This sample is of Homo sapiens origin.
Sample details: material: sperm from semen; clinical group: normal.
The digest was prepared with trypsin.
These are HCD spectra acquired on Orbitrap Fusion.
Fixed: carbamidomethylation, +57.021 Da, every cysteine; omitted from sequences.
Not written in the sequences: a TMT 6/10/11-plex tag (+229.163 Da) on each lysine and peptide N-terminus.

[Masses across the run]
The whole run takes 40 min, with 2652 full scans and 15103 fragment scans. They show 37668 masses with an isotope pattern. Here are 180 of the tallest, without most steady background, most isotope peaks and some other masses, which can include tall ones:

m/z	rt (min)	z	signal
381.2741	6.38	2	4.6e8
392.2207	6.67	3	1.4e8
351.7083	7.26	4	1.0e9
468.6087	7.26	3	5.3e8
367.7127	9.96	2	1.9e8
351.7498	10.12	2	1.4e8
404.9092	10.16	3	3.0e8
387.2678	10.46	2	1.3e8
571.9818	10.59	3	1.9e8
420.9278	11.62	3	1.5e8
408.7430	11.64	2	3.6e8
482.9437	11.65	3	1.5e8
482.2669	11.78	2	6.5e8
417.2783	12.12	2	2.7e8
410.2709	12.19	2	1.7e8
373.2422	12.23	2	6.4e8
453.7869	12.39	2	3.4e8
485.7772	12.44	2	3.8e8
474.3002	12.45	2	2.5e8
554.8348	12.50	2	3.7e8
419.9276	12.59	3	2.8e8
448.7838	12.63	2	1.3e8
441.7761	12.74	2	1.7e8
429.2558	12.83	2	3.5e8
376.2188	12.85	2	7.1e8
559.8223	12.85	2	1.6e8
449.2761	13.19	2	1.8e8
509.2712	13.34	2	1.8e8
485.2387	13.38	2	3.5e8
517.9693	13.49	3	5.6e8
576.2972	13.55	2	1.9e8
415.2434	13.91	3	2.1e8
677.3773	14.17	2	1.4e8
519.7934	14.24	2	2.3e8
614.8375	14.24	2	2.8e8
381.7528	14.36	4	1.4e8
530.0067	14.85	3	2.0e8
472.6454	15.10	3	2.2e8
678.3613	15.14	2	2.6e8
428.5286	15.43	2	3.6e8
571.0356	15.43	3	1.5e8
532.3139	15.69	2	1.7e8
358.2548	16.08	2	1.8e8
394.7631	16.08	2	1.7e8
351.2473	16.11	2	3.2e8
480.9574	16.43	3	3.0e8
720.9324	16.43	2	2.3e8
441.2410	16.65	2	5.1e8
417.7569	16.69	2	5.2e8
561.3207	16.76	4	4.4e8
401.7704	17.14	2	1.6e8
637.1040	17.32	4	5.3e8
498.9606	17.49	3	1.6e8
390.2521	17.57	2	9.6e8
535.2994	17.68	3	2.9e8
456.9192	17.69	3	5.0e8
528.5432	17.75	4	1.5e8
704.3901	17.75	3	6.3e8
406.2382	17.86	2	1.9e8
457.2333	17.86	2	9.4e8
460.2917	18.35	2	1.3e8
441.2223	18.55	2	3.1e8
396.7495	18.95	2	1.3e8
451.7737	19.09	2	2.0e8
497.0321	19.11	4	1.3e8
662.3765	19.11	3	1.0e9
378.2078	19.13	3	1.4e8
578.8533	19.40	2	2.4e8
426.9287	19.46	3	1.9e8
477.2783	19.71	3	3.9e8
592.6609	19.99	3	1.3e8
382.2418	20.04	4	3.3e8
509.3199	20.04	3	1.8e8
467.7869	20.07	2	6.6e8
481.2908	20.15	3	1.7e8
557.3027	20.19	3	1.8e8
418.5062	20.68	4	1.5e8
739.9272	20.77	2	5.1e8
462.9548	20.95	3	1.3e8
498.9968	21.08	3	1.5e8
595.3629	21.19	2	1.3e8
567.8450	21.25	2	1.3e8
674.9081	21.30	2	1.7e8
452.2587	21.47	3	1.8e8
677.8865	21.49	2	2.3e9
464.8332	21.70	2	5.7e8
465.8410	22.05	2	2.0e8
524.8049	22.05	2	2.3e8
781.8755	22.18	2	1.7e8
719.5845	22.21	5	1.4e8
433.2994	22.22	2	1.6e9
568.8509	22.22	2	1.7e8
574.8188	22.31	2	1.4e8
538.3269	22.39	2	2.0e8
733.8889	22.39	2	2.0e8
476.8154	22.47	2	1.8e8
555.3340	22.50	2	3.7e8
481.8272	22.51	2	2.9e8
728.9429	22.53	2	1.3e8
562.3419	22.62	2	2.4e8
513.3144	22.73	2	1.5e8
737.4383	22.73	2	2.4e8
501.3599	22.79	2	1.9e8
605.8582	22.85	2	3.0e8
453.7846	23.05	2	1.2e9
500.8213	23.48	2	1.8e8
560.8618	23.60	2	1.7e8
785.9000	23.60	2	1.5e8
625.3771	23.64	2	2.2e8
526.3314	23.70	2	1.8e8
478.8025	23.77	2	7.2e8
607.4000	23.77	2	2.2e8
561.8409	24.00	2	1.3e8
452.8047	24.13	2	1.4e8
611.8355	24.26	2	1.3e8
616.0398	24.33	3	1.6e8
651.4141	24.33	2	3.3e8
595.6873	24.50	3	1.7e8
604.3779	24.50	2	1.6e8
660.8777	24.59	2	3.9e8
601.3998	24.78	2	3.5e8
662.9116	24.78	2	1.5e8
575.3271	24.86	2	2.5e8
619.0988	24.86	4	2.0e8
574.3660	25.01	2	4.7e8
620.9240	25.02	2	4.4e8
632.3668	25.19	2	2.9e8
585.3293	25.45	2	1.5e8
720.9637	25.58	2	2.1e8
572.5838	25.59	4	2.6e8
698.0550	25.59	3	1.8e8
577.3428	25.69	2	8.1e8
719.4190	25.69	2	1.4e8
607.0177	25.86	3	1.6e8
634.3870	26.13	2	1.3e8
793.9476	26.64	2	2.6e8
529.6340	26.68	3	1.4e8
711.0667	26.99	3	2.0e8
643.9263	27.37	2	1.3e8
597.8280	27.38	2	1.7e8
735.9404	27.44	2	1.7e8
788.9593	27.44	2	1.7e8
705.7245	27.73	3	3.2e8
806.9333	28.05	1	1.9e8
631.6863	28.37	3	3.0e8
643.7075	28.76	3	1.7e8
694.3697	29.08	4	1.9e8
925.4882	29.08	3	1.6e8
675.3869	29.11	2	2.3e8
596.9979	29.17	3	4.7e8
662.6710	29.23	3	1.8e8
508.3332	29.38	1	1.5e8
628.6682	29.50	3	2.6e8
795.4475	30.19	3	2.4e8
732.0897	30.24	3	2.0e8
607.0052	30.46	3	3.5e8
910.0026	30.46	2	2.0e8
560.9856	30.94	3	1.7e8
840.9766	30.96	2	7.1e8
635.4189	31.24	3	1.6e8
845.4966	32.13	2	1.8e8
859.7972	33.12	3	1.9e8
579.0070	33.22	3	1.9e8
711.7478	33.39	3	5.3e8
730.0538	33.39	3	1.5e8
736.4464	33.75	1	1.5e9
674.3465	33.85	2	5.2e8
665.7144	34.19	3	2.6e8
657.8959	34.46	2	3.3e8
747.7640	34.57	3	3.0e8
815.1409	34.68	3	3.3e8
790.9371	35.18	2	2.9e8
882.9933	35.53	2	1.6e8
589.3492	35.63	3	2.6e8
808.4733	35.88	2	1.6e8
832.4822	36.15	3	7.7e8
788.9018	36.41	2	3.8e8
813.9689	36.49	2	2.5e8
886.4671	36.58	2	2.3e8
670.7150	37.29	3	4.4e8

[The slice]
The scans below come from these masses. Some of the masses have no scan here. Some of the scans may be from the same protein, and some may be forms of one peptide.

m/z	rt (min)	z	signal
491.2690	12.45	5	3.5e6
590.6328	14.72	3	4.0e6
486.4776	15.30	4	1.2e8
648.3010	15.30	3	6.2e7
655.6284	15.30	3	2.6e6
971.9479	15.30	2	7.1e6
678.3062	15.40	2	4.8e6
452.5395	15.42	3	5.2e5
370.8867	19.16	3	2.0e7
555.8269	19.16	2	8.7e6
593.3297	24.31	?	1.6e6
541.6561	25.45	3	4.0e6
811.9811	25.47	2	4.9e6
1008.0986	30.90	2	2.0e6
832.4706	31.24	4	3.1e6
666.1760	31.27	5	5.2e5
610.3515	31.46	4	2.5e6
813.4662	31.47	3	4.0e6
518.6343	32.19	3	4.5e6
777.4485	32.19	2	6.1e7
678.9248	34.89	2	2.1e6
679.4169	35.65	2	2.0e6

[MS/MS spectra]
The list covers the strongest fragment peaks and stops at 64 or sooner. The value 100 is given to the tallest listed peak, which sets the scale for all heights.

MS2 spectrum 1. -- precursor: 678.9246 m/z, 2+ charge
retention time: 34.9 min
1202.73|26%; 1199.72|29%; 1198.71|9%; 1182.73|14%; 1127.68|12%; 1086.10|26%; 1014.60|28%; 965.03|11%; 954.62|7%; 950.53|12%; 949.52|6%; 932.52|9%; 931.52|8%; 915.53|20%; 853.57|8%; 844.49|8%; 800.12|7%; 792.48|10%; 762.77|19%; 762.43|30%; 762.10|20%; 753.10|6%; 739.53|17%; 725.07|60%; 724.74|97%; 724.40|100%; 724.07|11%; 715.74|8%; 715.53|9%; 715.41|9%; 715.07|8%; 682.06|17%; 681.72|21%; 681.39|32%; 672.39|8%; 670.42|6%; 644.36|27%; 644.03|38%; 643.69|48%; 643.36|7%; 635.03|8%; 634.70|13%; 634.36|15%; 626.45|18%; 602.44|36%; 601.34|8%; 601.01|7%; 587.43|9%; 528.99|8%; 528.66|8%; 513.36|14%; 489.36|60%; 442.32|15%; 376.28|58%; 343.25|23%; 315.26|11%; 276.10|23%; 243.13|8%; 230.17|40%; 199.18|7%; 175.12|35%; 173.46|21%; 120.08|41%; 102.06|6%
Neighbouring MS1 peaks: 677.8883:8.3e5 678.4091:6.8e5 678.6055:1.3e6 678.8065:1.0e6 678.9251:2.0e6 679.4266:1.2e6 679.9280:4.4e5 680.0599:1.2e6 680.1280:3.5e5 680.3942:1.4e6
ID: LVALLNTLDR 99%
Source protein: Serine/threonine-protein phosphatase 2A activator (PTPA, Q15257)
Fragment ions:
1202.73|26% = ?; 1199.72|29% = ?; 1198.71|9% = ?; 1182.73|14% = b9; 1127.68|12% = ?; 1086.10|26% = ?; 1014.60|28% = y9; 965.03|11% = ?; 954.62|7% = b7; 950.53|12% = ?; 949.52|6% = ?; 932.52|9% = ?; 931.52|8% = ?; 915.53|20% = y8; 853.57|8% = b6; 844.49|8% = y7; 800.12|7% = ?; 792.48|10% = ?; 762.77|19% = ?; 762.43|30% = ?; 762.10|20% = ?; 753.10|6% = ?; 739.53|17% = b5; 725.07|60% = ?; 724.74|97% = ?; 724.40|100% = ?; 724.07|11% = ?; 715.74|8% = ?; 715.53|9% = ?; 715.41|9% = ?; 715.07|8% = ?; 682.06|17% = ?; 681.72|21% = ?; 681.39|32% = ?; 672.39|8% = ?; 670.42|6% = ?; 644.36|27% = ?; 644.03|38% = ?; 643.69|48% = ?; 643.36|7% = ?; 635.03|8% = ?; 634.70|13% = ?; 634.36|15% = ?; 626.45|18% = b4; 602.44|36% = ?; 601.34|8% = ?; 601.01|7% = ?; 587.43|9% = ?; 528.99|8% = ?; 528.66|8% = ?; 513.36|14% = b3; 489.36|60% = ?; 442.32|15% = b2; 376.28|58% = ?; 343.25|23% = b1; 315.26|11% = a1; 276.10|23% = ?; 243.13|8% = ?; 230.17|40% = cleaved tag; 199.18|7% = ?; 175.12|35% = y1; 173.46|21% = ?; 120.08|41% = ?; 102.06|6% = ?

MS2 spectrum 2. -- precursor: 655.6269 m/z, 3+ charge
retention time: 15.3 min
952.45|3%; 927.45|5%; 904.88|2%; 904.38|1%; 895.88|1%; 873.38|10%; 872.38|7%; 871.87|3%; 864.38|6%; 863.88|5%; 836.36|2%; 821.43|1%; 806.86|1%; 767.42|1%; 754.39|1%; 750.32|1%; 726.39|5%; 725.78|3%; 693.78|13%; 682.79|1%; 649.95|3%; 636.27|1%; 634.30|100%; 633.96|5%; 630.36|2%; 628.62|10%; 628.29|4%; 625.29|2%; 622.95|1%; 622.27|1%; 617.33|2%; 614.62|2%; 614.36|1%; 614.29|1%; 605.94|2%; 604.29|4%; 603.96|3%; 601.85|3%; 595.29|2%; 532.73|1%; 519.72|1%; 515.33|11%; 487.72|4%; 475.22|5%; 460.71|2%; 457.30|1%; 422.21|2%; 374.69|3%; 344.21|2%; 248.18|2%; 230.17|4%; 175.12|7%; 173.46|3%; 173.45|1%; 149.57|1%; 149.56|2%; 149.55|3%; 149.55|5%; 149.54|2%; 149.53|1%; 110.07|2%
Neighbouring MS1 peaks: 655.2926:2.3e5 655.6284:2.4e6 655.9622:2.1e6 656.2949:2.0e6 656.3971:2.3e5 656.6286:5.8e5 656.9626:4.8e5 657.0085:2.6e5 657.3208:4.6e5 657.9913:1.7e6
ID: NLCHM[+15.9949]DCHDLLNR and a sodium ion in place of a proton (+21.982 Da), position not fixed by the fragments 90%
Source protein: Sperm acrosome-associated protein 5 (SPACA5, Q96QH8)
Fragment ions:
952.45|3% = ?; 927.45|5% = y7; 904.88|2% = ?; 904.38|1% = ?; 895.88|1% = b12^2; 873.38|10% = ?; 872.38|7% = ?; 871.87|3% = ?; 864.38|6% = ?; 863.88|5% = ?; 836.36|2% = ?; 821.43|1% = ?; 806.86|1% = ?; 767.42|1% = y6; 754.39|1% = b4; 750.32|1% = ?; 726.39|5% = a4; 725.78|3% = b9^2; 693.78|13% = ?; 682.79|1% = ?; 649.95|3% = p-17^3; 636.27|1% = ?; 634.30|100% = p-64^3; 633.96|5% = ?; 630.36|2% = y5; 628.62|10% = ?; 628.29|4% = ?; 625.29|2% = ?; 622.95|1% = ?; 622.27|1% = ?; 617.33|2% = b3; 614.62|2% = ?; 614.36|1% = ?; 614.29|1% = ?; 605.94|2% = ?; 604.29|4% = ?; 603.96|3% = ?; 601.85|3% = ?; 595.29|2% = ?; 532.73|1% = y8^2; 519.72|1% = b6^2; 515.33|11% = y4; 487.72|4% = ?; 475.22|5% = ?; 460.71|2% = ?; 457.30|1% = b2; 422.21|2% = ?; 374.69|3% = ?; 344.21|2% = b1; 248.18|2% = ?; 230.17|4% = cleaved tag; 175.12|7% = y1; 173.46|3% = ?; 173.45|1% = ?; 149.57|1% = ?; 149.56|2% = ?; 149.55|3% = ?; 149.55|5% = ?; 149.54|2% = ?; 149.53|1% = ?; 110.07|2% = imm H

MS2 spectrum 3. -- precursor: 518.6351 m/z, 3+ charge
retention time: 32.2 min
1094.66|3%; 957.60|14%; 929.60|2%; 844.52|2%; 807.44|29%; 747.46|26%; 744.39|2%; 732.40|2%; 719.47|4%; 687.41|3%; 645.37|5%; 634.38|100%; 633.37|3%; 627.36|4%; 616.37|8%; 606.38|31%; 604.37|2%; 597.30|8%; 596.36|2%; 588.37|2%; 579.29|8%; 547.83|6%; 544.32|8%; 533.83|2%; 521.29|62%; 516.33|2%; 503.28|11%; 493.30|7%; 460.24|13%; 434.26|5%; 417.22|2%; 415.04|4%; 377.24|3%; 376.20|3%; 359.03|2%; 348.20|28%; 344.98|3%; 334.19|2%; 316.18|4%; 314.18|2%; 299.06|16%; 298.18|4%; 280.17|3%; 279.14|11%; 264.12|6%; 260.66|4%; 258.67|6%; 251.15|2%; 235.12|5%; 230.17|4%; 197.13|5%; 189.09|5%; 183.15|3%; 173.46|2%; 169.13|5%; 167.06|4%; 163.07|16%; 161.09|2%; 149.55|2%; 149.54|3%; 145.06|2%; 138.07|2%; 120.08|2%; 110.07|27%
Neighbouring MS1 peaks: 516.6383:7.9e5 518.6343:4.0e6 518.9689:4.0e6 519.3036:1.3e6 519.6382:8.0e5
ID: FGSLLPIHPVTSG 99%
Source protein: Serine/threonine-protein phosphatase 2A activator (PTPA, Q15257)
Fragment ions:
1094.66|3% = b8; 957.60|14% = b7; 929.60|2% = a7; 844.52|2% = b6; 807.44|29% = y8; 747.46|26% = b5; 744.39|2% = ?; 732.40|2% = ?; 719.47|4% = a5; 687.41|3% = b11-18^2; 645.37|5% = internal-PIHPVT; 634.38|100% = b4; 633.37|3% = ?; 627.36|4% = ?; 616.37|8% = b4-18; 606.38|31% = a4; 604.37|2% = ?; 597.30|8% = y6; 596.36|2% = b9^2; 588.37|2% = ?; 579.29|8% = y6-18; 547.83|6% = b8^2; 544.32|8% = internal-PIHPV; 533.83|2% = ?; 521.29|62% = b3; 516.33|2% = ?; 503.28|11% = b3-18; 493.30|7% = a3; 460.24|13% = y5; 434.26|5% = b2; 417.22|2% = ?; 415.04|4% = ?; 377.24|3% = b1; 376.20|3% = ?; 359.03|2% = ?; 348.20|28% = internal-PIH; 344.98|3% = ?; 334.19|2% = internal-HPV; 316.18|4% = ?; 314.18|2% = ?; 299.06|16% = ?; 298.18|4% = internal-PVT; 280.17|3% = internal-PVT-18; 279.14|11% = ?; 264.12|6% = y3; 260.66|4% = ?; 258.67|6% = ?; 251.15|2% = internal-IH; 235.12|5% = internal-HP; 230.17|4% = cleaved tag; 197.13|5% = internal-PV; 189.09|5% = internal-TS; 183.15|3% = ?; 173.46|2% = ?; 169.13|5% = internal-PV-28; 167.06|4% = ?; 163.07|16% = y2; 161.09|2% = internal-TS-28; 149.55|2% = ?; 149.54|3% = ?; 145.06|2% = y2-18; 138.07|2% = ?; 120.08|2% = imm F; 110.07|27% = imm H

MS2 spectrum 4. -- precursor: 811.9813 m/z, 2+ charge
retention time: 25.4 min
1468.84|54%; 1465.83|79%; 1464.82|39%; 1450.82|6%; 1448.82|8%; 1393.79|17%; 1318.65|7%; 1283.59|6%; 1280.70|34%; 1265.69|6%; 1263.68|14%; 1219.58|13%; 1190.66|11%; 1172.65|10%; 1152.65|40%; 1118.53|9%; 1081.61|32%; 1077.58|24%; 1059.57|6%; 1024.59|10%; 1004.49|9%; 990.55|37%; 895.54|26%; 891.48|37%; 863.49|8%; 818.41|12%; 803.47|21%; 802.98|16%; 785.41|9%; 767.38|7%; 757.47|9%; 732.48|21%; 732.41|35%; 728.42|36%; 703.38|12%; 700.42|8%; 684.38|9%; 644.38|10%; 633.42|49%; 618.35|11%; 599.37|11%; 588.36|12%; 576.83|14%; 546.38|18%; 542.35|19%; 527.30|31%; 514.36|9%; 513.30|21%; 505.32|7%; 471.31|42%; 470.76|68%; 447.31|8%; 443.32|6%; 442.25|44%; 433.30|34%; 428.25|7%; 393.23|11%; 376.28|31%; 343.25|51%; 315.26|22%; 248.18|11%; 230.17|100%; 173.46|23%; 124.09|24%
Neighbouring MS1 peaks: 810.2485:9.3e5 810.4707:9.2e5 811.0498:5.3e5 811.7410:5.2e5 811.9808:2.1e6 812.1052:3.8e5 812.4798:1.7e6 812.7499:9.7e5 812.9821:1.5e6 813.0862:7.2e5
ID: LQAGEYVSLGK 99%
Source protein: Fatty acid CoA ligase Acsl3 (ACSL3, O95573) (or a close relative)
Fragment ions:
1468.84|54% = ?; 1465.83|79% = ?; 1464.82|39% = ?; 1450.82|6% = ?; 1448.82|8% = ?; 1393.79|17% = ?; 1318.65|7% = ?; 1283.59|6% = ?; 1280.70|34% = y10; 1265.69|6% = ?; 1263.68|14% = y10-17; 1219.58|13% = ?; 1190.66|11% = b9; 1172.65|10% = b9-18; 1152.65|40% = y9; 1118.53|9% = ?; 1081.61|32% = y8; 1077.58|24% = b8; 1059.57|6% = b8-18; 1024.59|10% = y7; 1004.49|9% = ?; 990.55|37% = b7; 895.54|26% = y6; 891.48|37% = b6; 863.49|8% = a6; 818.41|12% = ?; 803.47|21% = p-18^2+i; 802.98|16% = p-18^2; 785.41|9% = ?; 767.38|7% = ?; 757.47|9% = ?; 732.48|21% = y5; 732.41|35% = ?; 728.42|36% = b5; 703.38|12% = ?; 700.42|8% = a5; 684.38|9% = ?; 644.38|10% = ?; 633.42|49% = y4; 618.35|11% = ?; 599.37|11% = b4; 588.36|12% = ?; 576.83|14% = ?; 546.38|18% = y3; 542.35|19% = b3; 527.30|31% = ?; 514.36|9% = a3; 513.30|21% = ?; 505.32|7% = ?; 471.31|42% = b2; 470.76|68% = ?; 447.31|8% = ?; 443.32|6% = a2; 442.25|44% = ?; 433.30|34% = y2; 428.25|7% = ?; 393.23|11% = ?; 376.28|31% = y1; 343.25|51% = b1; 315.26|22% = a1; 248.18|11% = ?; 230.17|100% = cleaved tag; 173.46|23% = ?; 124.09|24% = ?

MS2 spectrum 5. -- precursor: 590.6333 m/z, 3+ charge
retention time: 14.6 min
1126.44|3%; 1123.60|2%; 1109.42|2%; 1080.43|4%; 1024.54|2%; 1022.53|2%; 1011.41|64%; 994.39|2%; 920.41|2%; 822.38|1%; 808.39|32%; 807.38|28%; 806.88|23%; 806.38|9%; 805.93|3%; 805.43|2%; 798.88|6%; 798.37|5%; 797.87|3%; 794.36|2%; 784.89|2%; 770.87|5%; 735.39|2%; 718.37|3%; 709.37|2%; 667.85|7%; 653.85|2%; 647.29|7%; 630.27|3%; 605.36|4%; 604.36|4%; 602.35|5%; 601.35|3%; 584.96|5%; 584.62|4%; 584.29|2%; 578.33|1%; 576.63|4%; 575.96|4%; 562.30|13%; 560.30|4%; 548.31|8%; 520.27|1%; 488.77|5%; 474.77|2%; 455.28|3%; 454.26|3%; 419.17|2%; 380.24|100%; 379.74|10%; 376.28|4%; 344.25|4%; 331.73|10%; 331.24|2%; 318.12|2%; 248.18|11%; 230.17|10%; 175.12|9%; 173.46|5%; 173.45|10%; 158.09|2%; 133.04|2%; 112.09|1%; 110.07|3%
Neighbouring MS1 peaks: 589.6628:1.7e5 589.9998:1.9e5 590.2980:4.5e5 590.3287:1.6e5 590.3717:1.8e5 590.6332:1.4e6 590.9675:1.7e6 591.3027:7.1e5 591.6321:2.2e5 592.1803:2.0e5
ID: GKN[+0.9840]GCFPNTCR 99%
Source protein: Serine/threonine-protein phosphatase with EF-hands 1 (PPEF1, O14829)
Fragment ions:
1126.44|3% = y9; 1123.60|2% = b6; 1109.42|2% = y9-17; 1080.43|4% = ?; 1024.54|2% = ?; 1022.53|2% = ?; 1011.41|64% = y8; 994.39|2% = y8-17; 920.41|2% = ?; 822.38|1% = ?; 808.39|32% = ?; 807.38|28% = ?; 806.88|23% = ?; 806.38|9% = ?; 805.93|3% = ?; 805.43|2% = ?; 798.88|6% = ?; 798.37|5% = ?; 797.87|3% = ?; 794.36|2% = y6; 784.89|2% = ?; 770.87|5% = ?; 735.39|2% = ?; 718.37|3% = b9^2; 709.37|2% = b9-18^2; 667.85|7% = b8^2; 653.85|2% = ?; 647.29|7% = y5; 630.27|3% = y5-17; 605.36|4% = ?; 604.36|4% = ?; 602.35|5% = ?; 601.35|3% = ?; 584.96|5% = p-17^3; 584.62|4% = p-18^3; 584.29|2% = ?; 578.33|1% = ?; 576.63|4% = ?; 575.96|4% = ?; 562.30|13% = b6^2; 560.30|4% = ?; 548.31|8% = ?; 520.27|1% = ?; 488.77|5% = b5^2; 474.77|2% = ?; 455.28|3% = ?; 454.26|3% = ?; 419.17|2% = y3-17; 380.24|100% = b3^2; 379.74|10% = ?; 376.28|4% = ?; 344.25|4% = ?; 331.73|10% = ?; 331.24|2% = ?; 318.12|2% = y2-17; 248.18|11% = ?; 230.17|10% = cleaved tag; 175.12|9% = y1; 173.46|5% = ?; 173.45|10% = ?; 158.09|2% = y1-17; 133.04|2% = imm C(cam); 112.09|1% = imm R-17; 110.07|3% = ?

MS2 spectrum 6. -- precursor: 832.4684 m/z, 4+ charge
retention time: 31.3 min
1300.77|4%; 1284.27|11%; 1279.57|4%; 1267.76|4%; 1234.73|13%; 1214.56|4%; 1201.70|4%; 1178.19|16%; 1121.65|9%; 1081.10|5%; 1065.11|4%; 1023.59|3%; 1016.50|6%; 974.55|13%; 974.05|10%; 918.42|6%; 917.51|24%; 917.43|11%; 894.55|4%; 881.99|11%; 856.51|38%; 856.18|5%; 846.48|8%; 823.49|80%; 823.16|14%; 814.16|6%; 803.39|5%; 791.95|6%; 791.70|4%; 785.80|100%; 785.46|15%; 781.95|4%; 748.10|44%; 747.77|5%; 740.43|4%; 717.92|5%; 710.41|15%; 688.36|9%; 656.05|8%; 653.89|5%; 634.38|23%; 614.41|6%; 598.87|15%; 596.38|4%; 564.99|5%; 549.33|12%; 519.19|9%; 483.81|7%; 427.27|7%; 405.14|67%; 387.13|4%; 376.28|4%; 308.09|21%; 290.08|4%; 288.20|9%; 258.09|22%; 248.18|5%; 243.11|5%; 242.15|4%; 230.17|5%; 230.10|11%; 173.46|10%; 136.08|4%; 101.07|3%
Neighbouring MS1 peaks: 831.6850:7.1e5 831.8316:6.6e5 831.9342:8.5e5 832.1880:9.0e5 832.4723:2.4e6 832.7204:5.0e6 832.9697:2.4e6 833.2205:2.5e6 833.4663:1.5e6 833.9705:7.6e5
ID: KHEIMVAPDKEYLLIVIQNPCE 99%
Source protein: Dynein light chain roadblock-type 2 (DYNLRB2, Q8TF09)
Fragment ions:
1300.77|4% = ?; 1284.27|11% = b16^2; 1279.57|4% = ?; 1267.76|4% = b7; 1234.73|13% = b15^2; 1214.56|4% = ?; 1201.70|4% = ?; 1178.19|16% = b14^2; 1121.65|9% = b13^2; 1081.10|5% = ?; 1065.11|4% = b12^2; 1023.59|3% = ?; 1016.50|6% = ?; 974.55|13% = ?; 974.05|10% = ?; 918.42|6% = ?; 917.51|24% = ?; 917.43|11% = ?; 894.55|4% = ?; 881.99|11% = ?; 856.51|38% = b16^3; 856.18|5% = ?; 846.48|8% = ?; 823.49|80% = b15^3; 823.16|14% = ?; 814.16|6% = ?; 803.39|5% = ?; 791.95|6% = ?; 791.70|4% = ?; 785.80|100% = b14^3; 785.46|15% = ?; 781.95|4% = ?; 748.10|44% = b13^3; 747.77|5% = ?; 740.43|4% = b9^2; 717.92|5% = ?; 710.41|15% = b12^3; 688.36|9% = ?; 656.05|8% = b11^3; 653.89|5% = ?; 634.38|23% = b7^2; 614.41|6% = ?; 598.87|15% = b6^2; 596.38|4% = ?; 564.99|5% = ?; 549.33|12% = b5^2; 519.19|9% = y4; 483.81|7% = b4^2; 427.27|7% = b3^2; 405.14|67% = y3; 387.13|4% = y3-18; 376.28|4% = ?; 308.09|21% = y2; 290.08|4% = y2-18; 288.20|9% = ?; 258.09|22% = internal-PC; 248.18|5% = ?; 243.11|5% = internal-QN; 242.15|4% = internal-IQ; 230.17|5% = cleaved tag; 230.10|11% = internal-PC-28; 173.46|10% = ?; 136.08|4% = imm Y; 101.07|3% = imm Q

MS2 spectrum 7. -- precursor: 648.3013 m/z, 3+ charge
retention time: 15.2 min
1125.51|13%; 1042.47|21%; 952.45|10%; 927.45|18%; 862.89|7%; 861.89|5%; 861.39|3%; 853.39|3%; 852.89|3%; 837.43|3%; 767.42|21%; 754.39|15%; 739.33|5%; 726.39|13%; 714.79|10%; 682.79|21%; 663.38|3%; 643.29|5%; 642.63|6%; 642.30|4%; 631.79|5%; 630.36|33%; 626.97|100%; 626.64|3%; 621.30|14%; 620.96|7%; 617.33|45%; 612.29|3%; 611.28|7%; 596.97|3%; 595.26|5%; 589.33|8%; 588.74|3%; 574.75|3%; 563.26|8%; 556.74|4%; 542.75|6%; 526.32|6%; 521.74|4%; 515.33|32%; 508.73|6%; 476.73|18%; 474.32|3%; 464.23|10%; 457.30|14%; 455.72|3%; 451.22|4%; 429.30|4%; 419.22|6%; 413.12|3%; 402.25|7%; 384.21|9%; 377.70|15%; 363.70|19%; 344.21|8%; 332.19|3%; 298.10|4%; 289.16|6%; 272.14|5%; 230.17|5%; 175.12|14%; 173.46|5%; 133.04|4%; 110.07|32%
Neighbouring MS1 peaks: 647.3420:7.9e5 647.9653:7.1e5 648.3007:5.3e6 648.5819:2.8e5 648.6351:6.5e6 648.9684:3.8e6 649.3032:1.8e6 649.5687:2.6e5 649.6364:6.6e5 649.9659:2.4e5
Relative to scan 2, this peptide measures about 21.98 Da lighter. Recurring here: that scan's b2, b3, b4, y1, y4, y5, y6 and y7. Shifted by that mass, divided by the ion's charge: scan 2's b6^2 to 508.73, b9^2 to 714.79, y8^2 to 521.74.
ID: NLCHM[+15.9949]DCHDLLNR 99%
Source protein: Sperm acrosome-associated protein 5 (SPACA5, Q96QH8)
Fragment ions:
1125.51|13% = y9-64; 1042.47|21% = y8; 952.45|10% = b6-64; 927.45|18% = y7; 862.89|7% = ?; 861.89|5% = ?; 861.39|3% = ?; 853.39|3% = ?; 852.89|3% = ?; 837.43|3% = ?; 767.42|21% = y6; 754.39|15% = b4; 739.33|5% = ?; 726.39|13% = a4; 714.79|10% = b9^2; 682.79|21% = ?; 663.38|3% = ?; 643.29|5% = ?; 642.63|6% = p-17^3; 642.30|4% = p-18^3; 631.79|5% = ?; 630.36|33% = y5; 626.97|100% = p-64^3; 626.64|3% = ?; 621.30|14% = ?; 620.96|7% = ?; 617.33|45% = b3; 612.29|3% = ?; 611.28|7% = ?; 596.97|3% = ?; 595.26|5% = y9^2; 589.33|8% = a3; 588.74|3% = b7^2; 574.75|3% = ?; 563.26|8% = y9-64^2; 556.74|4% = ?; 542.75|6% = ?; 526.32|6% = ?; 521.74|4% = y8^2; 515.33|32% = y4; 508.73|6% = b6^2; 476.73|18% = ?; 474.32|3% = ?; 464.23|10% = y7^2; 457.30|14% = b2; 455.72|3% = y7-17^2; 451.22|4% = b5^2; 429.30|4% = a2; 419.22|6% = ?; 413.12|3% = internal-DCH; 402.25|7% = y3; 384.21|9% = y6^2; 377.70|15% = b4^2; 363.70|19% = ?; 344.21|8% = b1; 332.19|3% = ?; 298.10|4% = internal-CH; 289.16|6% = y2; 272.14|5% = y2-17; 230.17|5% = cleaved tag; 175.12|14% = y1; 173.46|5% = ?; 133.04|4% = imm C(cam); 110.07|32% = imm H

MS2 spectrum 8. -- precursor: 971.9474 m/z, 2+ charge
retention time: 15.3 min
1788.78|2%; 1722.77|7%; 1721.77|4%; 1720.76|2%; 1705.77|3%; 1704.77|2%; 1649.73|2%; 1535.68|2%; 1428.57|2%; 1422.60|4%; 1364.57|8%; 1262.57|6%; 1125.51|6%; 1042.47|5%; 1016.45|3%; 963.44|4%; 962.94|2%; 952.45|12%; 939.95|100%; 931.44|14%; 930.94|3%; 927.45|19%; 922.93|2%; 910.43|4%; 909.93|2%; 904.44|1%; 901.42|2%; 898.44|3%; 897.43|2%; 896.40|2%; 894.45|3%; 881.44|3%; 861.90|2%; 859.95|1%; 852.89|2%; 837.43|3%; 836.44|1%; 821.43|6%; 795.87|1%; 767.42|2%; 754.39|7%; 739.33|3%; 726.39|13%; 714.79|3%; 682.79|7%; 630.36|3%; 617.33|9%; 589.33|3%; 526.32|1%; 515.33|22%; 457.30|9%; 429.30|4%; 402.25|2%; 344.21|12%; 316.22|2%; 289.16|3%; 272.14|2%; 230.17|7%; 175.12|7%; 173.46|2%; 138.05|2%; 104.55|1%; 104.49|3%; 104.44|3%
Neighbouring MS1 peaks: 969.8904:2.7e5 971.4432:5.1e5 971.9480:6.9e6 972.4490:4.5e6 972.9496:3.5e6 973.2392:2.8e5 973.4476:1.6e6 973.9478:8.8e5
The same neutral mass as scan 7, in a different charge state and at about the same time. Shared peaks include scan 7's y1, y2, y3, y4, y5, y6, y7 and y8.
ID: NLCHM[+15.9949]DCHDLLNR 99%
Source protein: Sperm acrosome-associated protein 5 (SPACA5, Q96QH8)
Fragment ions:
1788.78|2% = ?; 1722.77|7% = ?; 1721.77|4% = ?; 1720.76|2% = ?; 1705.77|3% = b12-64+i; 1704.77|2% = b12-64; 1649.73|2% = ?; 1535.68|2% = y12-64; 1428.57|2% = b9; 1422.60|4% = y11-64; 1364.57|8% = b9-64; 1262.57|6% = y10-64; 1125.51|6% = y9-64; 1042.47|5% = y8; 1016.45|3% = b6; 963.44|4% = p-17^2; 962.94|2% = p-18^2; 952.45|12% = b6-64; 939.95|100% = p-64^2; 931.44|14% = ?; 930.94|3% = ?; 927.45|19% = y7; 922.93|2% = ?; 910.43|4% = ?; 909.93|2% = ?; 904.44|1% = ?; 901.42|2% = b5; 898.44|3% = ?; 897.43|2% = ?; 896.40|2% = ?; 894.45|3% = ?; 881.44|3% = ?; 861.90|2% = ?; 859.95|1% = ?; 852.89|2% = ?; 837.43|3% = b5-64; 836.44|1% = ?; 821.43|6% = ?; 795.87|1% = ?; 767.42|2% = y6; 754.39|7% = b4; 739.33|3% = ?; 726.39|13% = a4; 714.79|3% = b9^2; 682.79|7% = ?; 630.36|3% = y5; 617.33|9% = b3; 589.33|3% = a3; 526.32|1% = ?; 515.33|22% = y4; 457.30|9% = b2; 429.30|4% = a2; 402.25|2% = y3; 344.21|12% = b1; 316.22|2% = a1; 289.16|3% = y2; 272.14|2% = y2-17; 230.17|7% = cleaved tag; 175.12|7% = y1; 173.46|2% = ?; 138.05|2% = ?; 104.55|1% = ?; 104.49|3% = ?; 104.44|3% = ?

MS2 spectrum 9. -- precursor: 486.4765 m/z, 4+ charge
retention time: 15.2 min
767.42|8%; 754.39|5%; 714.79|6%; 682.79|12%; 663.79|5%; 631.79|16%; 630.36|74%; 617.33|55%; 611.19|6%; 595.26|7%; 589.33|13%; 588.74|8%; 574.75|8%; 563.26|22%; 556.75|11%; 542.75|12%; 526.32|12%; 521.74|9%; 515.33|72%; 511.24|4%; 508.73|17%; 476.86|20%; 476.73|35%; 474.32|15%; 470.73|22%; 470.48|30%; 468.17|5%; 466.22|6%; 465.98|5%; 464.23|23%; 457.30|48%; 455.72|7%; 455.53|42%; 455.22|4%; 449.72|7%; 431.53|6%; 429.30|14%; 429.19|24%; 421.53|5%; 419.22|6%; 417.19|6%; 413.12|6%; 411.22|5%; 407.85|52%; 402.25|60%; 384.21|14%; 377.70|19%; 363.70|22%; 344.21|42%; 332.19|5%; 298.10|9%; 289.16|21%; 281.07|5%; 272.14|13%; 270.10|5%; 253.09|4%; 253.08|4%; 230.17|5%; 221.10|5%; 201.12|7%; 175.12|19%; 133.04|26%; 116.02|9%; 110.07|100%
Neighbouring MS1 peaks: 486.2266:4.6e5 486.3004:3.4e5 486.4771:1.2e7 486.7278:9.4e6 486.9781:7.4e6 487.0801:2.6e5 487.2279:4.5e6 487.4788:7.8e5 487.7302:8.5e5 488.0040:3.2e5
The same neutral mass as scan 8, in a different charge state and at about the same time. Recurring here: that scan's b4, b9^2, y1, y2, y3, y4, y5 and y6.
ID: NLCHM[+15.9949]DCHDLLNR 99%
Source protein: Sperm acrosome-associated protein 5 (SPACA5, Q96QH8)
Fragment ions:
767.42|8% = y6; 754.39|5% = b4; 714.79|6% = b9^2; 682.79|12% = ?; 663.79|5% = y10^2; 631.79|16% = y10-64^2; 630.36|74% = y5; 617.33|55% = b3; 611.19|6% = ?; 595.26|7% = y9^2; 589.33|13% = a3; 588.74|8% = b7^2; 574.75|8% = ?; 563.26|22% = y9-64^2; 556.75|11% = ?; 542.75|12% = ?; 526.32|12% = ?; 521.74|9% = y8^2; 515.33|72% = y4; 511.24|4% = ?; 508.73|17% = b6^2; 476.86|20% = b9^3; 476.73|35% = ?; 474.32|15% = ?; 470.73|22% = p-64^4+i; 470.48|30% = p-64^4; 468.17|5% = ?; 466.22|6% = ?; 465.98|5% = ?; 464.23|23% = y7^2; 457.30|48% = b2; 455.72|7% = y7-17^2; 455.53|42% = ?; 455.22|4% = y7-18^2; 449.72|7% = ?; 431.53|6% = ?; 429.30|14% = a2; 429.19|24% = ?; 421.53|5% = ?; 419.22|6% = ?; 417.19|6% = ?; 413.12|6% = internal-DCH; 411.22|5% = ?; 407.85|52% = ?; 402.25|60% = y3; 384.21|14% = y6^2; 377.70|19% = b4^2; 363.70|22% = ?; 344.21|42% = b1; 332.19|5% = ?; 298.10|9% = internal-CH; 289.16|21% = y2; 281.07|5% = ?; 272.14|13% = y2-17; 270.10|5% = internal-CH-28; 253.09|4% = internal-HD; 253.08|4% = ?; 230.17|5% = cleaved tag; 221.10|5% = ?; 201.12|7% = ?; 175.12|19% = y1; 133.04|26% = imm C(cam); 116.02|9% = ?; 110.07|100% = imm H

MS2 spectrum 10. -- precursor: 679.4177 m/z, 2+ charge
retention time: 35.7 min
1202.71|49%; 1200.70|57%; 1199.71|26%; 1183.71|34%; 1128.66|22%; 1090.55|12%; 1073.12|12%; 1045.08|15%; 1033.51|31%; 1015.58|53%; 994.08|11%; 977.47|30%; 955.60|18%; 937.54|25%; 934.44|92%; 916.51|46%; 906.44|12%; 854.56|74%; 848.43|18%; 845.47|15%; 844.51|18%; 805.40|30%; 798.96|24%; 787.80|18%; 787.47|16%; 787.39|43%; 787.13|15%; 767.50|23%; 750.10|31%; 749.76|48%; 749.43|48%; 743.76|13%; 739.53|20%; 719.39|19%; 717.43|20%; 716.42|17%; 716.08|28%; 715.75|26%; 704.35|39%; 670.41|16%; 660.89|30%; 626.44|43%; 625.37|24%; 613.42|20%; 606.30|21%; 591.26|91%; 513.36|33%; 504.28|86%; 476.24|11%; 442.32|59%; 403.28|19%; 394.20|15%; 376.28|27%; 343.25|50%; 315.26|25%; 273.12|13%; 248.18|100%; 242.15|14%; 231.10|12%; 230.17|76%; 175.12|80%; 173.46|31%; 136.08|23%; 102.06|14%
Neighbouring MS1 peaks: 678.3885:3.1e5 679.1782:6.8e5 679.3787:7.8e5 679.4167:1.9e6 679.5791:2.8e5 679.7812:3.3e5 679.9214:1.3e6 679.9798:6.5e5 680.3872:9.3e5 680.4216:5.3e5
Relative to scan 1, the neutral mass is about 0.99 Da heavier. Shared peaks include that scan's b1, b2, b3, b4, b5 and y1. Shifted by that mass: that scan's b6 to 854.56, b7 to 955.60, b9 to 1183.71, y7 to 845.47, y8 to 916.51.
ID: LVALLN[+0.9840]TLDR 99%
Source protein: Serine/threonine-protein phosphatase 2A activator (PTPA, Q15257)
Fragment ions:
1202.71|49% = ?; 1200.70|57% = ?; 1199.71|26% = ?; 1183.71|34% = b9; 1128.66|22% = ?; 1090.55|12% = ?; 1073.12|12% = ?; 1045.08|15% = ?; 1033.51|31% = ?; 1015.58|53% = y9; 994.08|11% = ?; 977.47|30% = ?; 955.60|18% = b7; 937.54|25% = ?; 934.44|92% = ?; 916.51|46% = y8; 906.44|12% = ?; 854.56|74% = b6; 848.43|18% = ?; 845.47|15% = y7; 844.51|18% = ?; 805.40|30% = ?; 798.96|24% = ?; 787.80|18% = ?; 787.47|16% = ?; 787.39|43% = ?; 787.13|15% = ?; 767.50|23% = ?; 750.10|31% = ?; 749.76|48% = ?; 749.43|48% = ?; 743.76|13% = ?; 739.53|20% = b5; 719.39|19% = ?; 717.43|20% = ?; 716.42|17% = ?; 716.08|28% = ?; 715.75|26% = ?; 704.35|39% = ?; 670.41|16% = p-18^2; 660.89|30% = ?; 626.44|43% = b4; 625.37|24% = ?; 613.42|20% = ?; 606.30|21% = ?; 591.26|91% = ?; 513.36|33% = b3; 504.28|86% = y4; 476.24|11% = ?; 442.32|59% = b2; 403.28|19% = ?; 394.20|15% = ?; 376.28|27% = ?; 343.25|50% = b1; 315.26|25% = a1; 273.12|13% = y2-17; 248.18|100% = ?; 242.15|14% = ?; 231.10|12% = ?; 230.17|76% = cleaved tag; 175.12|80% = y1; 173.46|31% = ?; 136.08|23% = ?; 102.06|14% = ?

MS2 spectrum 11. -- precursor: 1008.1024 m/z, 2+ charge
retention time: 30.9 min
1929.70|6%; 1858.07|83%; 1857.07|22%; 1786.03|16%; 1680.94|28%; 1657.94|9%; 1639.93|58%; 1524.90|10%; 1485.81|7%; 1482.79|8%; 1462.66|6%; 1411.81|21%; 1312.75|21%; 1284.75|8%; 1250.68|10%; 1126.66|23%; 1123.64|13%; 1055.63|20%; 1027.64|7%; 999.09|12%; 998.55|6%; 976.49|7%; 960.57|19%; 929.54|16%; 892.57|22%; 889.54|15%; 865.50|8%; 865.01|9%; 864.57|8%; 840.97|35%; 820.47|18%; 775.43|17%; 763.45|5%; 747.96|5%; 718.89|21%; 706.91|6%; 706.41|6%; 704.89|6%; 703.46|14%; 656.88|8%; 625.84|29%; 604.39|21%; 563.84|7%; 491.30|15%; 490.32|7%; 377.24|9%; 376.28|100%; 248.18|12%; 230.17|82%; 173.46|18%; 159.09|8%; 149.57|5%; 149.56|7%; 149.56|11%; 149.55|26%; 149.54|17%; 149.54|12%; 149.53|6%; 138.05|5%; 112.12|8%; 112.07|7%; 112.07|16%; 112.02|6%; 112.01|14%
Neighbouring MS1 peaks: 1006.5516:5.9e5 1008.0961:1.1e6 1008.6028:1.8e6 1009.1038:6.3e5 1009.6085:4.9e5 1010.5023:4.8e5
ID: no peptide assigned

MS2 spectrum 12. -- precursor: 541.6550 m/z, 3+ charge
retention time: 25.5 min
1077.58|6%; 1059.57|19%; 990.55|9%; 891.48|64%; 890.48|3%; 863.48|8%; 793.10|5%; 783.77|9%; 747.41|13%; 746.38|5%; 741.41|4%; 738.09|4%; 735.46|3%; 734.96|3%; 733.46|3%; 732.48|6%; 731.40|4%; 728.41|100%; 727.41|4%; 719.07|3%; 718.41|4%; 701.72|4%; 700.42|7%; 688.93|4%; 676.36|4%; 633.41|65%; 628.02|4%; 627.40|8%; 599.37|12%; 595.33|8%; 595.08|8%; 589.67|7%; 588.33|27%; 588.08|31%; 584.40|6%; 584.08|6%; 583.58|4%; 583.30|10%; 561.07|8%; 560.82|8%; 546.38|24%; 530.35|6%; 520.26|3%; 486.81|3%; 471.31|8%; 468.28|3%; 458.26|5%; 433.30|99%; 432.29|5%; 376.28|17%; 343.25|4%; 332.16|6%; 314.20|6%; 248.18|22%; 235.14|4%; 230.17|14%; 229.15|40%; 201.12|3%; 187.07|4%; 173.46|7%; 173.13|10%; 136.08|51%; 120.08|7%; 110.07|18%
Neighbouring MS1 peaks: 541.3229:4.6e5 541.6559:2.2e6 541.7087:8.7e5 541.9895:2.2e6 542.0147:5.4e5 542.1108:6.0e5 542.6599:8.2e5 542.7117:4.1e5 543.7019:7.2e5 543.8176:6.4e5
Same neutral mass as scan 4, in a different charge state and at about the same time. Shared peaks include that scan's b6, b7, b8, y1, y2, y3, y4 and y5.
ID: LQAGEYVSLGK 99%
Source protein: Fatty acid CoA ligase Acsl3 (ACSL3, O95573) (or a close relative)
Fragment ions:
1077.58|6% = b8; 1059.57|19% = b8-18; 990.55|9% = b7; 891.48|64% = b6; 890.48|3% = ?; 863.48|8% = a6; 793.10|5% = ?; 783.77|9% = ?; 747.41|13% = ?; 746.38|5% = ?; 741.41|4% = ?; 738.09|4% = ?; 735.46|3% = ?; 734.96|3% = ?; 733.46|3% = ?; 732.48|6% = y5; 731.40|4% = ?; 728.41|100% = b5; 727.41|4% = ?; 719.07|3% = ?; 718.41|4% = ?; 701.72|4% = ?; 700.42|7% = a5; 688.93|4% = ?; 676.36|4% = ?; 633.41|65% = y4; 628.02|4% = ?; 627.40|8% = ?; 599.37|12% = b4; 595.33|8% = ?; 595.08|8% = ?; 589.67|7% = ?; 588.33|27% = ?; 588.08|31% = ?; 584.40|6% = ?; 584.08|6% = ?; 583.58|4% = ?; 583.30|10% = ?; 561.07|8% = ?; 560.82|8% = ?; 546.38|24% = y3; 530.35|6% = ?; 520.26|3% = ?; 486.81|3% = ?; 471.31|8% = b2; 468.28|3% = ?; 458.26|5% = ?; 433.30|99% = y2; 432.29|5% = ?; 376.28|17% = y1; 343.25|4% = b1; 332.16|6% = ?; 314.20|6% = ?; 248.18|22% = ?; 235.14|4% = ?; 230.17|14% = cleaved tag; 229.15|40% = ?; 201.12|3% = internal-SL; 187.07|4% = internal-GE; 173.46|7% = ?; 173.13|10% = internal-SL-28; 136.08|51% = imm Y; 120.08|7% = ?; 110.07|18% = ?

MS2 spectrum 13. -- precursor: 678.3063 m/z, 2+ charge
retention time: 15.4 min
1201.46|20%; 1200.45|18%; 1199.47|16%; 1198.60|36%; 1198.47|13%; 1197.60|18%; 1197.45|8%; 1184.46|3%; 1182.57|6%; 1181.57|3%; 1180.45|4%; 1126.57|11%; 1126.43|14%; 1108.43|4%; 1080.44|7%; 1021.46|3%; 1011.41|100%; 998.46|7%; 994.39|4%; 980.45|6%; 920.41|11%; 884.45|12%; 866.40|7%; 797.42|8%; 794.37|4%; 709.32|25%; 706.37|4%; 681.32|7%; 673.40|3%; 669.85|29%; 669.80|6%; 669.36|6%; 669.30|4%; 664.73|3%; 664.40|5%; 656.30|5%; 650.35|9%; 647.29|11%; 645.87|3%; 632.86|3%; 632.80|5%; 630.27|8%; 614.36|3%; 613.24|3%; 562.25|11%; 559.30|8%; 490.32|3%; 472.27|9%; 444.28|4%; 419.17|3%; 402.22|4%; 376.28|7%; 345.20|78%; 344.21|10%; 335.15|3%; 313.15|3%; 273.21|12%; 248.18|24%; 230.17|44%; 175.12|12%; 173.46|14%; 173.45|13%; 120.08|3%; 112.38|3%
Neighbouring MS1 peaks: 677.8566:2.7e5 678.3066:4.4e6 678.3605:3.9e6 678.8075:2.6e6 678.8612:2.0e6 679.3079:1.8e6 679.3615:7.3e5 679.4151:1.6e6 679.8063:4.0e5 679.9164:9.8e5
Compared with scan 5, this peptide measures about 414.28 Da lighter. Shared peaks include that scan's y1, y5, y6 and y8. Shifted by that mass: scan 5's b6 to 709.32 (b4 here).
ID: N[+0.9840]GCFPNTCR 99%
Source protein: Serine/threonine-protein phosphatase with EF-hands 1 (PPEF1, O14829)
Fragment ions:
1201.46|20% = ?; 1200.45|18% = ?; 1199.47|16% = ?; 1198.60|36% = ?; 1198.47|13% = ?; 1197.60|18% = ?; 1197.45|8% = ?; 1184.46|3% = ?; 1182.57|6% = ?; 1181.57|3% = ?; 1180.45|4% = ?; 1126.57|11% = ?; 1126.43|14% = ?; 1108.43|4% = ?; 1080.44|7% = ?; 1021.46|3% = b7; 1011.41|100% = y8; 998.46|7% = ?; 994.39|4% = y8-17; 980.45|6% = ?; 920.41|11% = b6; 884.45|12% = ?; 866.40|7% = ?; 797.42|8% = ?; 794.37|4% = y6; 709.32|25% = b4; 706.37|4% = ?; 681.32|7% = a4; 673.40|3% = ?; 669.85|29% = ?; 669.80|6% = p-17^2; 669.36|6% = ?; 669.30|4% = p-18^2; 664.73|3% = ?; 664.40|5% = ?; 656.30|5% = ?; 650.35|9% = ?; 647.29|11% = y5; 645.87|3% = ?; 632.86|3% = ?; 632.80|5% = ?; 630.27|8% = y5-17; 614.36|3% = ?; 613.24|3% = ?; 562.25|11% = b3; 559.30|8% = ?; 490.32|3% = ?; 472.27|9% = ?; 444.28|4% = ?; 419.17|3% = y3-17; 402.22|4% = b2; 376.28|7% = ?; 345.20|78% = b1; 344.21|10% = ?; 335.15|3% = y2; 313.15|3% = internal-PNT; 273.21|12% = ?; 248.18|24% = ?; 230.17|44% = cleaved tag; 175.12|12% = y1; 173.46|14% = ?; 173.45|13% = ?; 120.08|3% = imm F; 112.38|3% = ?

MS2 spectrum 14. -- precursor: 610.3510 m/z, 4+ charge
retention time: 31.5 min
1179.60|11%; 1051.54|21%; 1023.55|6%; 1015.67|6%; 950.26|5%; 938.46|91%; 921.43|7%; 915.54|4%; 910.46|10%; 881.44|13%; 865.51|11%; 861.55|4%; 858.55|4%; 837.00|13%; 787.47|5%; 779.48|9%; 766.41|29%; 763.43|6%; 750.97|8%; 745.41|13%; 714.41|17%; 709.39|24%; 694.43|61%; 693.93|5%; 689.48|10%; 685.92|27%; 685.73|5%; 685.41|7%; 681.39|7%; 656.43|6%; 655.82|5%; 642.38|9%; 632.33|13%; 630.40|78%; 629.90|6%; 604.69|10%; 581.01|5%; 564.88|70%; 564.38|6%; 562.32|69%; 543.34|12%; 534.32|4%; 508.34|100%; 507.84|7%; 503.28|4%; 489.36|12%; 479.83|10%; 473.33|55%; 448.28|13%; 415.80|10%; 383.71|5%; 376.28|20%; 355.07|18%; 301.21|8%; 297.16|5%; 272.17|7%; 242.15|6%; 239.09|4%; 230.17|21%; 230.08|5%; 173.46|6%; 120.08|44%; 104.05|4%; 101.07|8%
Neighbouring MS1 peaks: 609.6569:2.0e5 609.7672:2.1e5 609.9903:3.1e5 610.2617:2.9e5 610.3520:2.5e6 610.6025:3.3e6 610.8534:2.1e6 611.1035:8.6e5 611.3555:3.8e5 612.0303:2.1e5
ID: AFNFGN[+0.9840]GLQMLGQKPK 99%
Source protein: Fatty acid CoA ligase Acsl3 (ACSL3, O95573)
Fragment ions:
1179.60|11% = b9; 1051.54|21% = b8; 1023.55|6% = b15-17^2; 1015.67|6% = y5; 950.26|5% = ?; 938.46|91% = b7; 921.43|7% = b7-17; 915.54|4% = ?; 910.46|10% = a7; 881.44|13% = b6; 865.51|11% = y12^2; 861.55|4% = ?; 858.55|4% = ?; 837.00|13% = y11^2; 787.47|5% = ?; 779.48|9% = y10^2; 766.41|29% = b5; 763.43|6% = ?; 750.97|8% = y9^2; 745.41|13% = ?; 714.41|17% = ?; 709.39|24% = b4; 694.43|61% = y8^2; 693.93|5% = ?; 689.48|10% = ?; 685.92|27% = y8-17^2; 685.73|5% = ?; 685.41|7% = ?; 681.39|7% = a4; 656.43|6% = internal-LGQK; 655.82|5% = ?; 642.38|9% = ?; 632.33|13% = ?; 630.40|78% = y7^2; 629.90|6% = ?; 604.69|10% = ?; 581.01|5% = ?; 564.88|70% = y6^2; 564.38|6% = ?; 562.32|69% = b3; 543.34|12% = internal-GQK; 534.32|4% = a3; 508.34|100% = y5^2; 507.84|7% = ?; 503.28|4% = ?; 489.36|12% = ?; 479.83|10% = y4^2; 473.33|55% = y2; 448.28|13% = b2; 415.80|10% = y3^2; 383.71|5% = ?; 376.28|20% = y1; 355.07|18% = ?; 301.21|8% = b1; 297.16|5% = ?; 272.17|7% = ?; 242.15|6% = internal-LQ; 239.09|4% = ?; 230.17|21% = cleaved tag; 230.08|5% = internal-GN[+0.9840]G; 173.46|6% = ?; 120.08|44% = imm F; 104.05|4% = imm M; 101.07|8% = imm Q

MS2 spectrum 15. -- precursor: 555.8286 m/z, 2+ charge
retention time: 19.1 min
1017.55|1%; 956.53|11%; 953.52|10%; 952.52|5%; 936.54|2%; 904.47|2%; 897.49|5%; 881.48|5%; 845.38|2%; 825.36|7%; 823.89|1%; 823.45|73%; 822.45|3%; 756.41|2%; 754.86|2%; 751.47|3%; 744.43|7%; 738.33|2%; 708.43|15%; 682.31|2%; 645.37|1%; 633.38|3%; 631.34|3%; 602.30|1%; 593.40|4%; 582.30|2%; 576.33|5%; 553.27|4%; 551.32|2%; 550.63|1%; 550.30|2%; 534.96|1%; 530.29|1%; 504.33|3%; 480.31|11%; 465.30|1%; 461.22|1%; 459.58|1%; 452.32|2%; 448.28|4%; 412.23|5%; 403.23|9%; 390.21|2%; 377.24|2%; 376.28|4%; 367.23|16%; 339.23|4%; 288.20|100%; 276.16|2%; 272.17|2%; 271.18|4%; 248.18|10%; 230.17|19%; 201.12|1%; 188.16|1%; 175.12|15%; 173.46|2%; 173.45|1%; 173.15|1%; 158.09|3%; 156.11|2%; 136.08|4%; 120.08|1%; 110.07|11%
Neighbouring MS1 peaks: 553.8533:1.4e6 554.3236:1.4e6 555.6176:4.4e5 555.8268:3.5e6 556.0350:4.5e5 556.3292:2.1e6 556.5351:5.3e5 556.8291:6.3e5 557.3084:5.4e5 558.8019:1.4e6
ID: HILDDIR 99%
Source protein: Sperm acrosome-associated protein 5 (SPACA5, Q96QH8)
Fragment ions:
1017.55|1% = ?; 956.53|11% = ?; 953.52|10% = ?; 952.52|5% = ?; 936.54|2% = b6; 904.47|2% = ?; 897.49|5% = ?; 881.48|5% = ?; 845.38|2% = ?; 825.36|7% = ?; 823.89|1% = ?; 823.45|73% = b5; 822.45|3% = ?; 756.41|2% = ?; 754.86|2% = ?; 751.47|3% = ?; 744.43|7% = y6; 738.33|2% = ?; 708.43|15% = b4; 682.31|2% = ?; 645.37|1% = ?; 633.38|3% = ?; 631.34|3% = y5; 602.30|1% = ?; 593.40|4% = b3; 582.30|2% = ?; 576.33|5% = ?; 553.27|4% = ?; 551.32|2% = ?; 550.63|1% = ?; 550.30|2% = ?; 534.96|1% = ?; 530.29|1% = ?; 504.33|3% = ?; 480.31|11% = b2; 465.30|1% = ?; 461.22|1% = ?; 459.58|1% = ?; 452.32|2% = a2; 448.28|4% = ?; 412.23|5% = b5^2; 403.23|9% = y3; 390.21|2% = ?; 377.24|2% = ?; 376.28|4% = ?; 367.23|16% = b1; 339.23|4% = a1; 288.20|100% = y2; 276.16|2% = ?; 272.17|2% = ?; 271.18|4% = y2-17; 248.18|10% = ?; 230.17|19% = cleaved tag; 201.12|1% = ?; 188.16|1% = ?; 175.12|15% = y1; 173.46|2% = ?; 173.45|1% = ?; 173.15|1% = ?; 158.09|3% = y1-17; 156.11|2% = ?; 136.08|4% = ?; 120.08|1% = ?; 110.07|11% = imm H

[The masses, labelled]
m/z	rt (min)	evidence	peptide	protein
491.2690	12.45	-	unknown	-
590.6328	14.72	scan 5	GKN[+0.9840]GCFPNTCR	PPEF1
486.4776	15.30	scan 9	NLCHM[+15.9949]DCHDLLNR	SPACA5
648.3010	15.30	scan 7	NLCHM[+15.9949]DCHDLLNR	SPACA5
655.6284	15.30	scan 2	NLCHM[+15.9949]DCHDLLNR, carrying a sodium ion in place of a proton (+21.982 Da) at an undetermined site	SPACA5
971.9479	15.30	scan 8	NLCHM[+15.9949]DCHDLLNR	SPACA5
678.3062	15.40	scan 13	N[+0.9840]GCFPNTCR	PPEF1
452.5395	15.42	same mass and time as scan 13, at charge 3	N[+0.9840]GCFPNTCR	PPEF1
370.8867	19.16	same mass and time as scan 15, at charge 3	HILDDIR	SPACA5
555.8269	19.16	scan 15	HILDDIR	SPACA5
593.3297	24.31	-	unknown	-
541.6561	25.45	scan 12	LQAGEYVSLGK	ACSL3 (or a close relative)
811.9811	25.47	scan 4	LQAGEYVSLGK	ACSL3 (or a close relative)
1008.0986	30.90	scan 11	unknown	-
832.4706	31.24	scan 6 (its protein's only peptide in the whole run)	KHEIMVAPDKEYLLIVIQNPCE	DYNLRB2 (rests on one peptide)
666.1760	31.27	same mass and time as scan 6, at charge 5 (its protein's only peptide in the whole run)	KHEIMVAPDKEYLLIVIQNPCE	DYNLRB2 (rests on one peptide)
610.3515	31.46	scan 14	AFNFGN[+0.9840]GLQMLGQKPK	ACSL3
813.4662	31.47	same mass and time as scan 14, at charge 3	AFNFGN[+0.9840]GLQMLGQKPK	ACSL3
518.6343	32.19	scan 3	FGSLLPIHPVTSG	PTPA
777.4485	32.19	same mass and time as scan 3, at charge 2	FGSLLPIHPVTSG	PTPA
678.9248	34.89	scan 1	LVALLNTLDR	PTPA
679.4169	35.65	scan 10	LVALLN[+0.9840]TLDR	PTPA

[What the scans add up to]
- Scans 1, 3 and 10: 2 peptides of Serine/threonine-protein phosphatase 2A activator (PTPA, Q15257). These scans cover residues 112-121 and 346-358 of its 358 residues.
- Scans 2, 7, 8, 9 and 15: 2 peptides of Sperm acrosome-associated protein 5 (SPACA5, Q96QH8). These scans cover residues 94-113 of its 159 residues.
- Scans 4, 12 and 14: 2 peptides of Fatty acid CoA ligase Acsl3 (ACSL3, O95573). These scans cover residues 144-159 and 586-596 of its 720 residues. 1 of the peptides could also come from a close relative.
- Scans 5 and 13: 2 peptides of Serine/threonine-protein phosphatase with EF-hands 1 (PPEF1, O14829). These scans cover residues 366-376 of its 653 residues.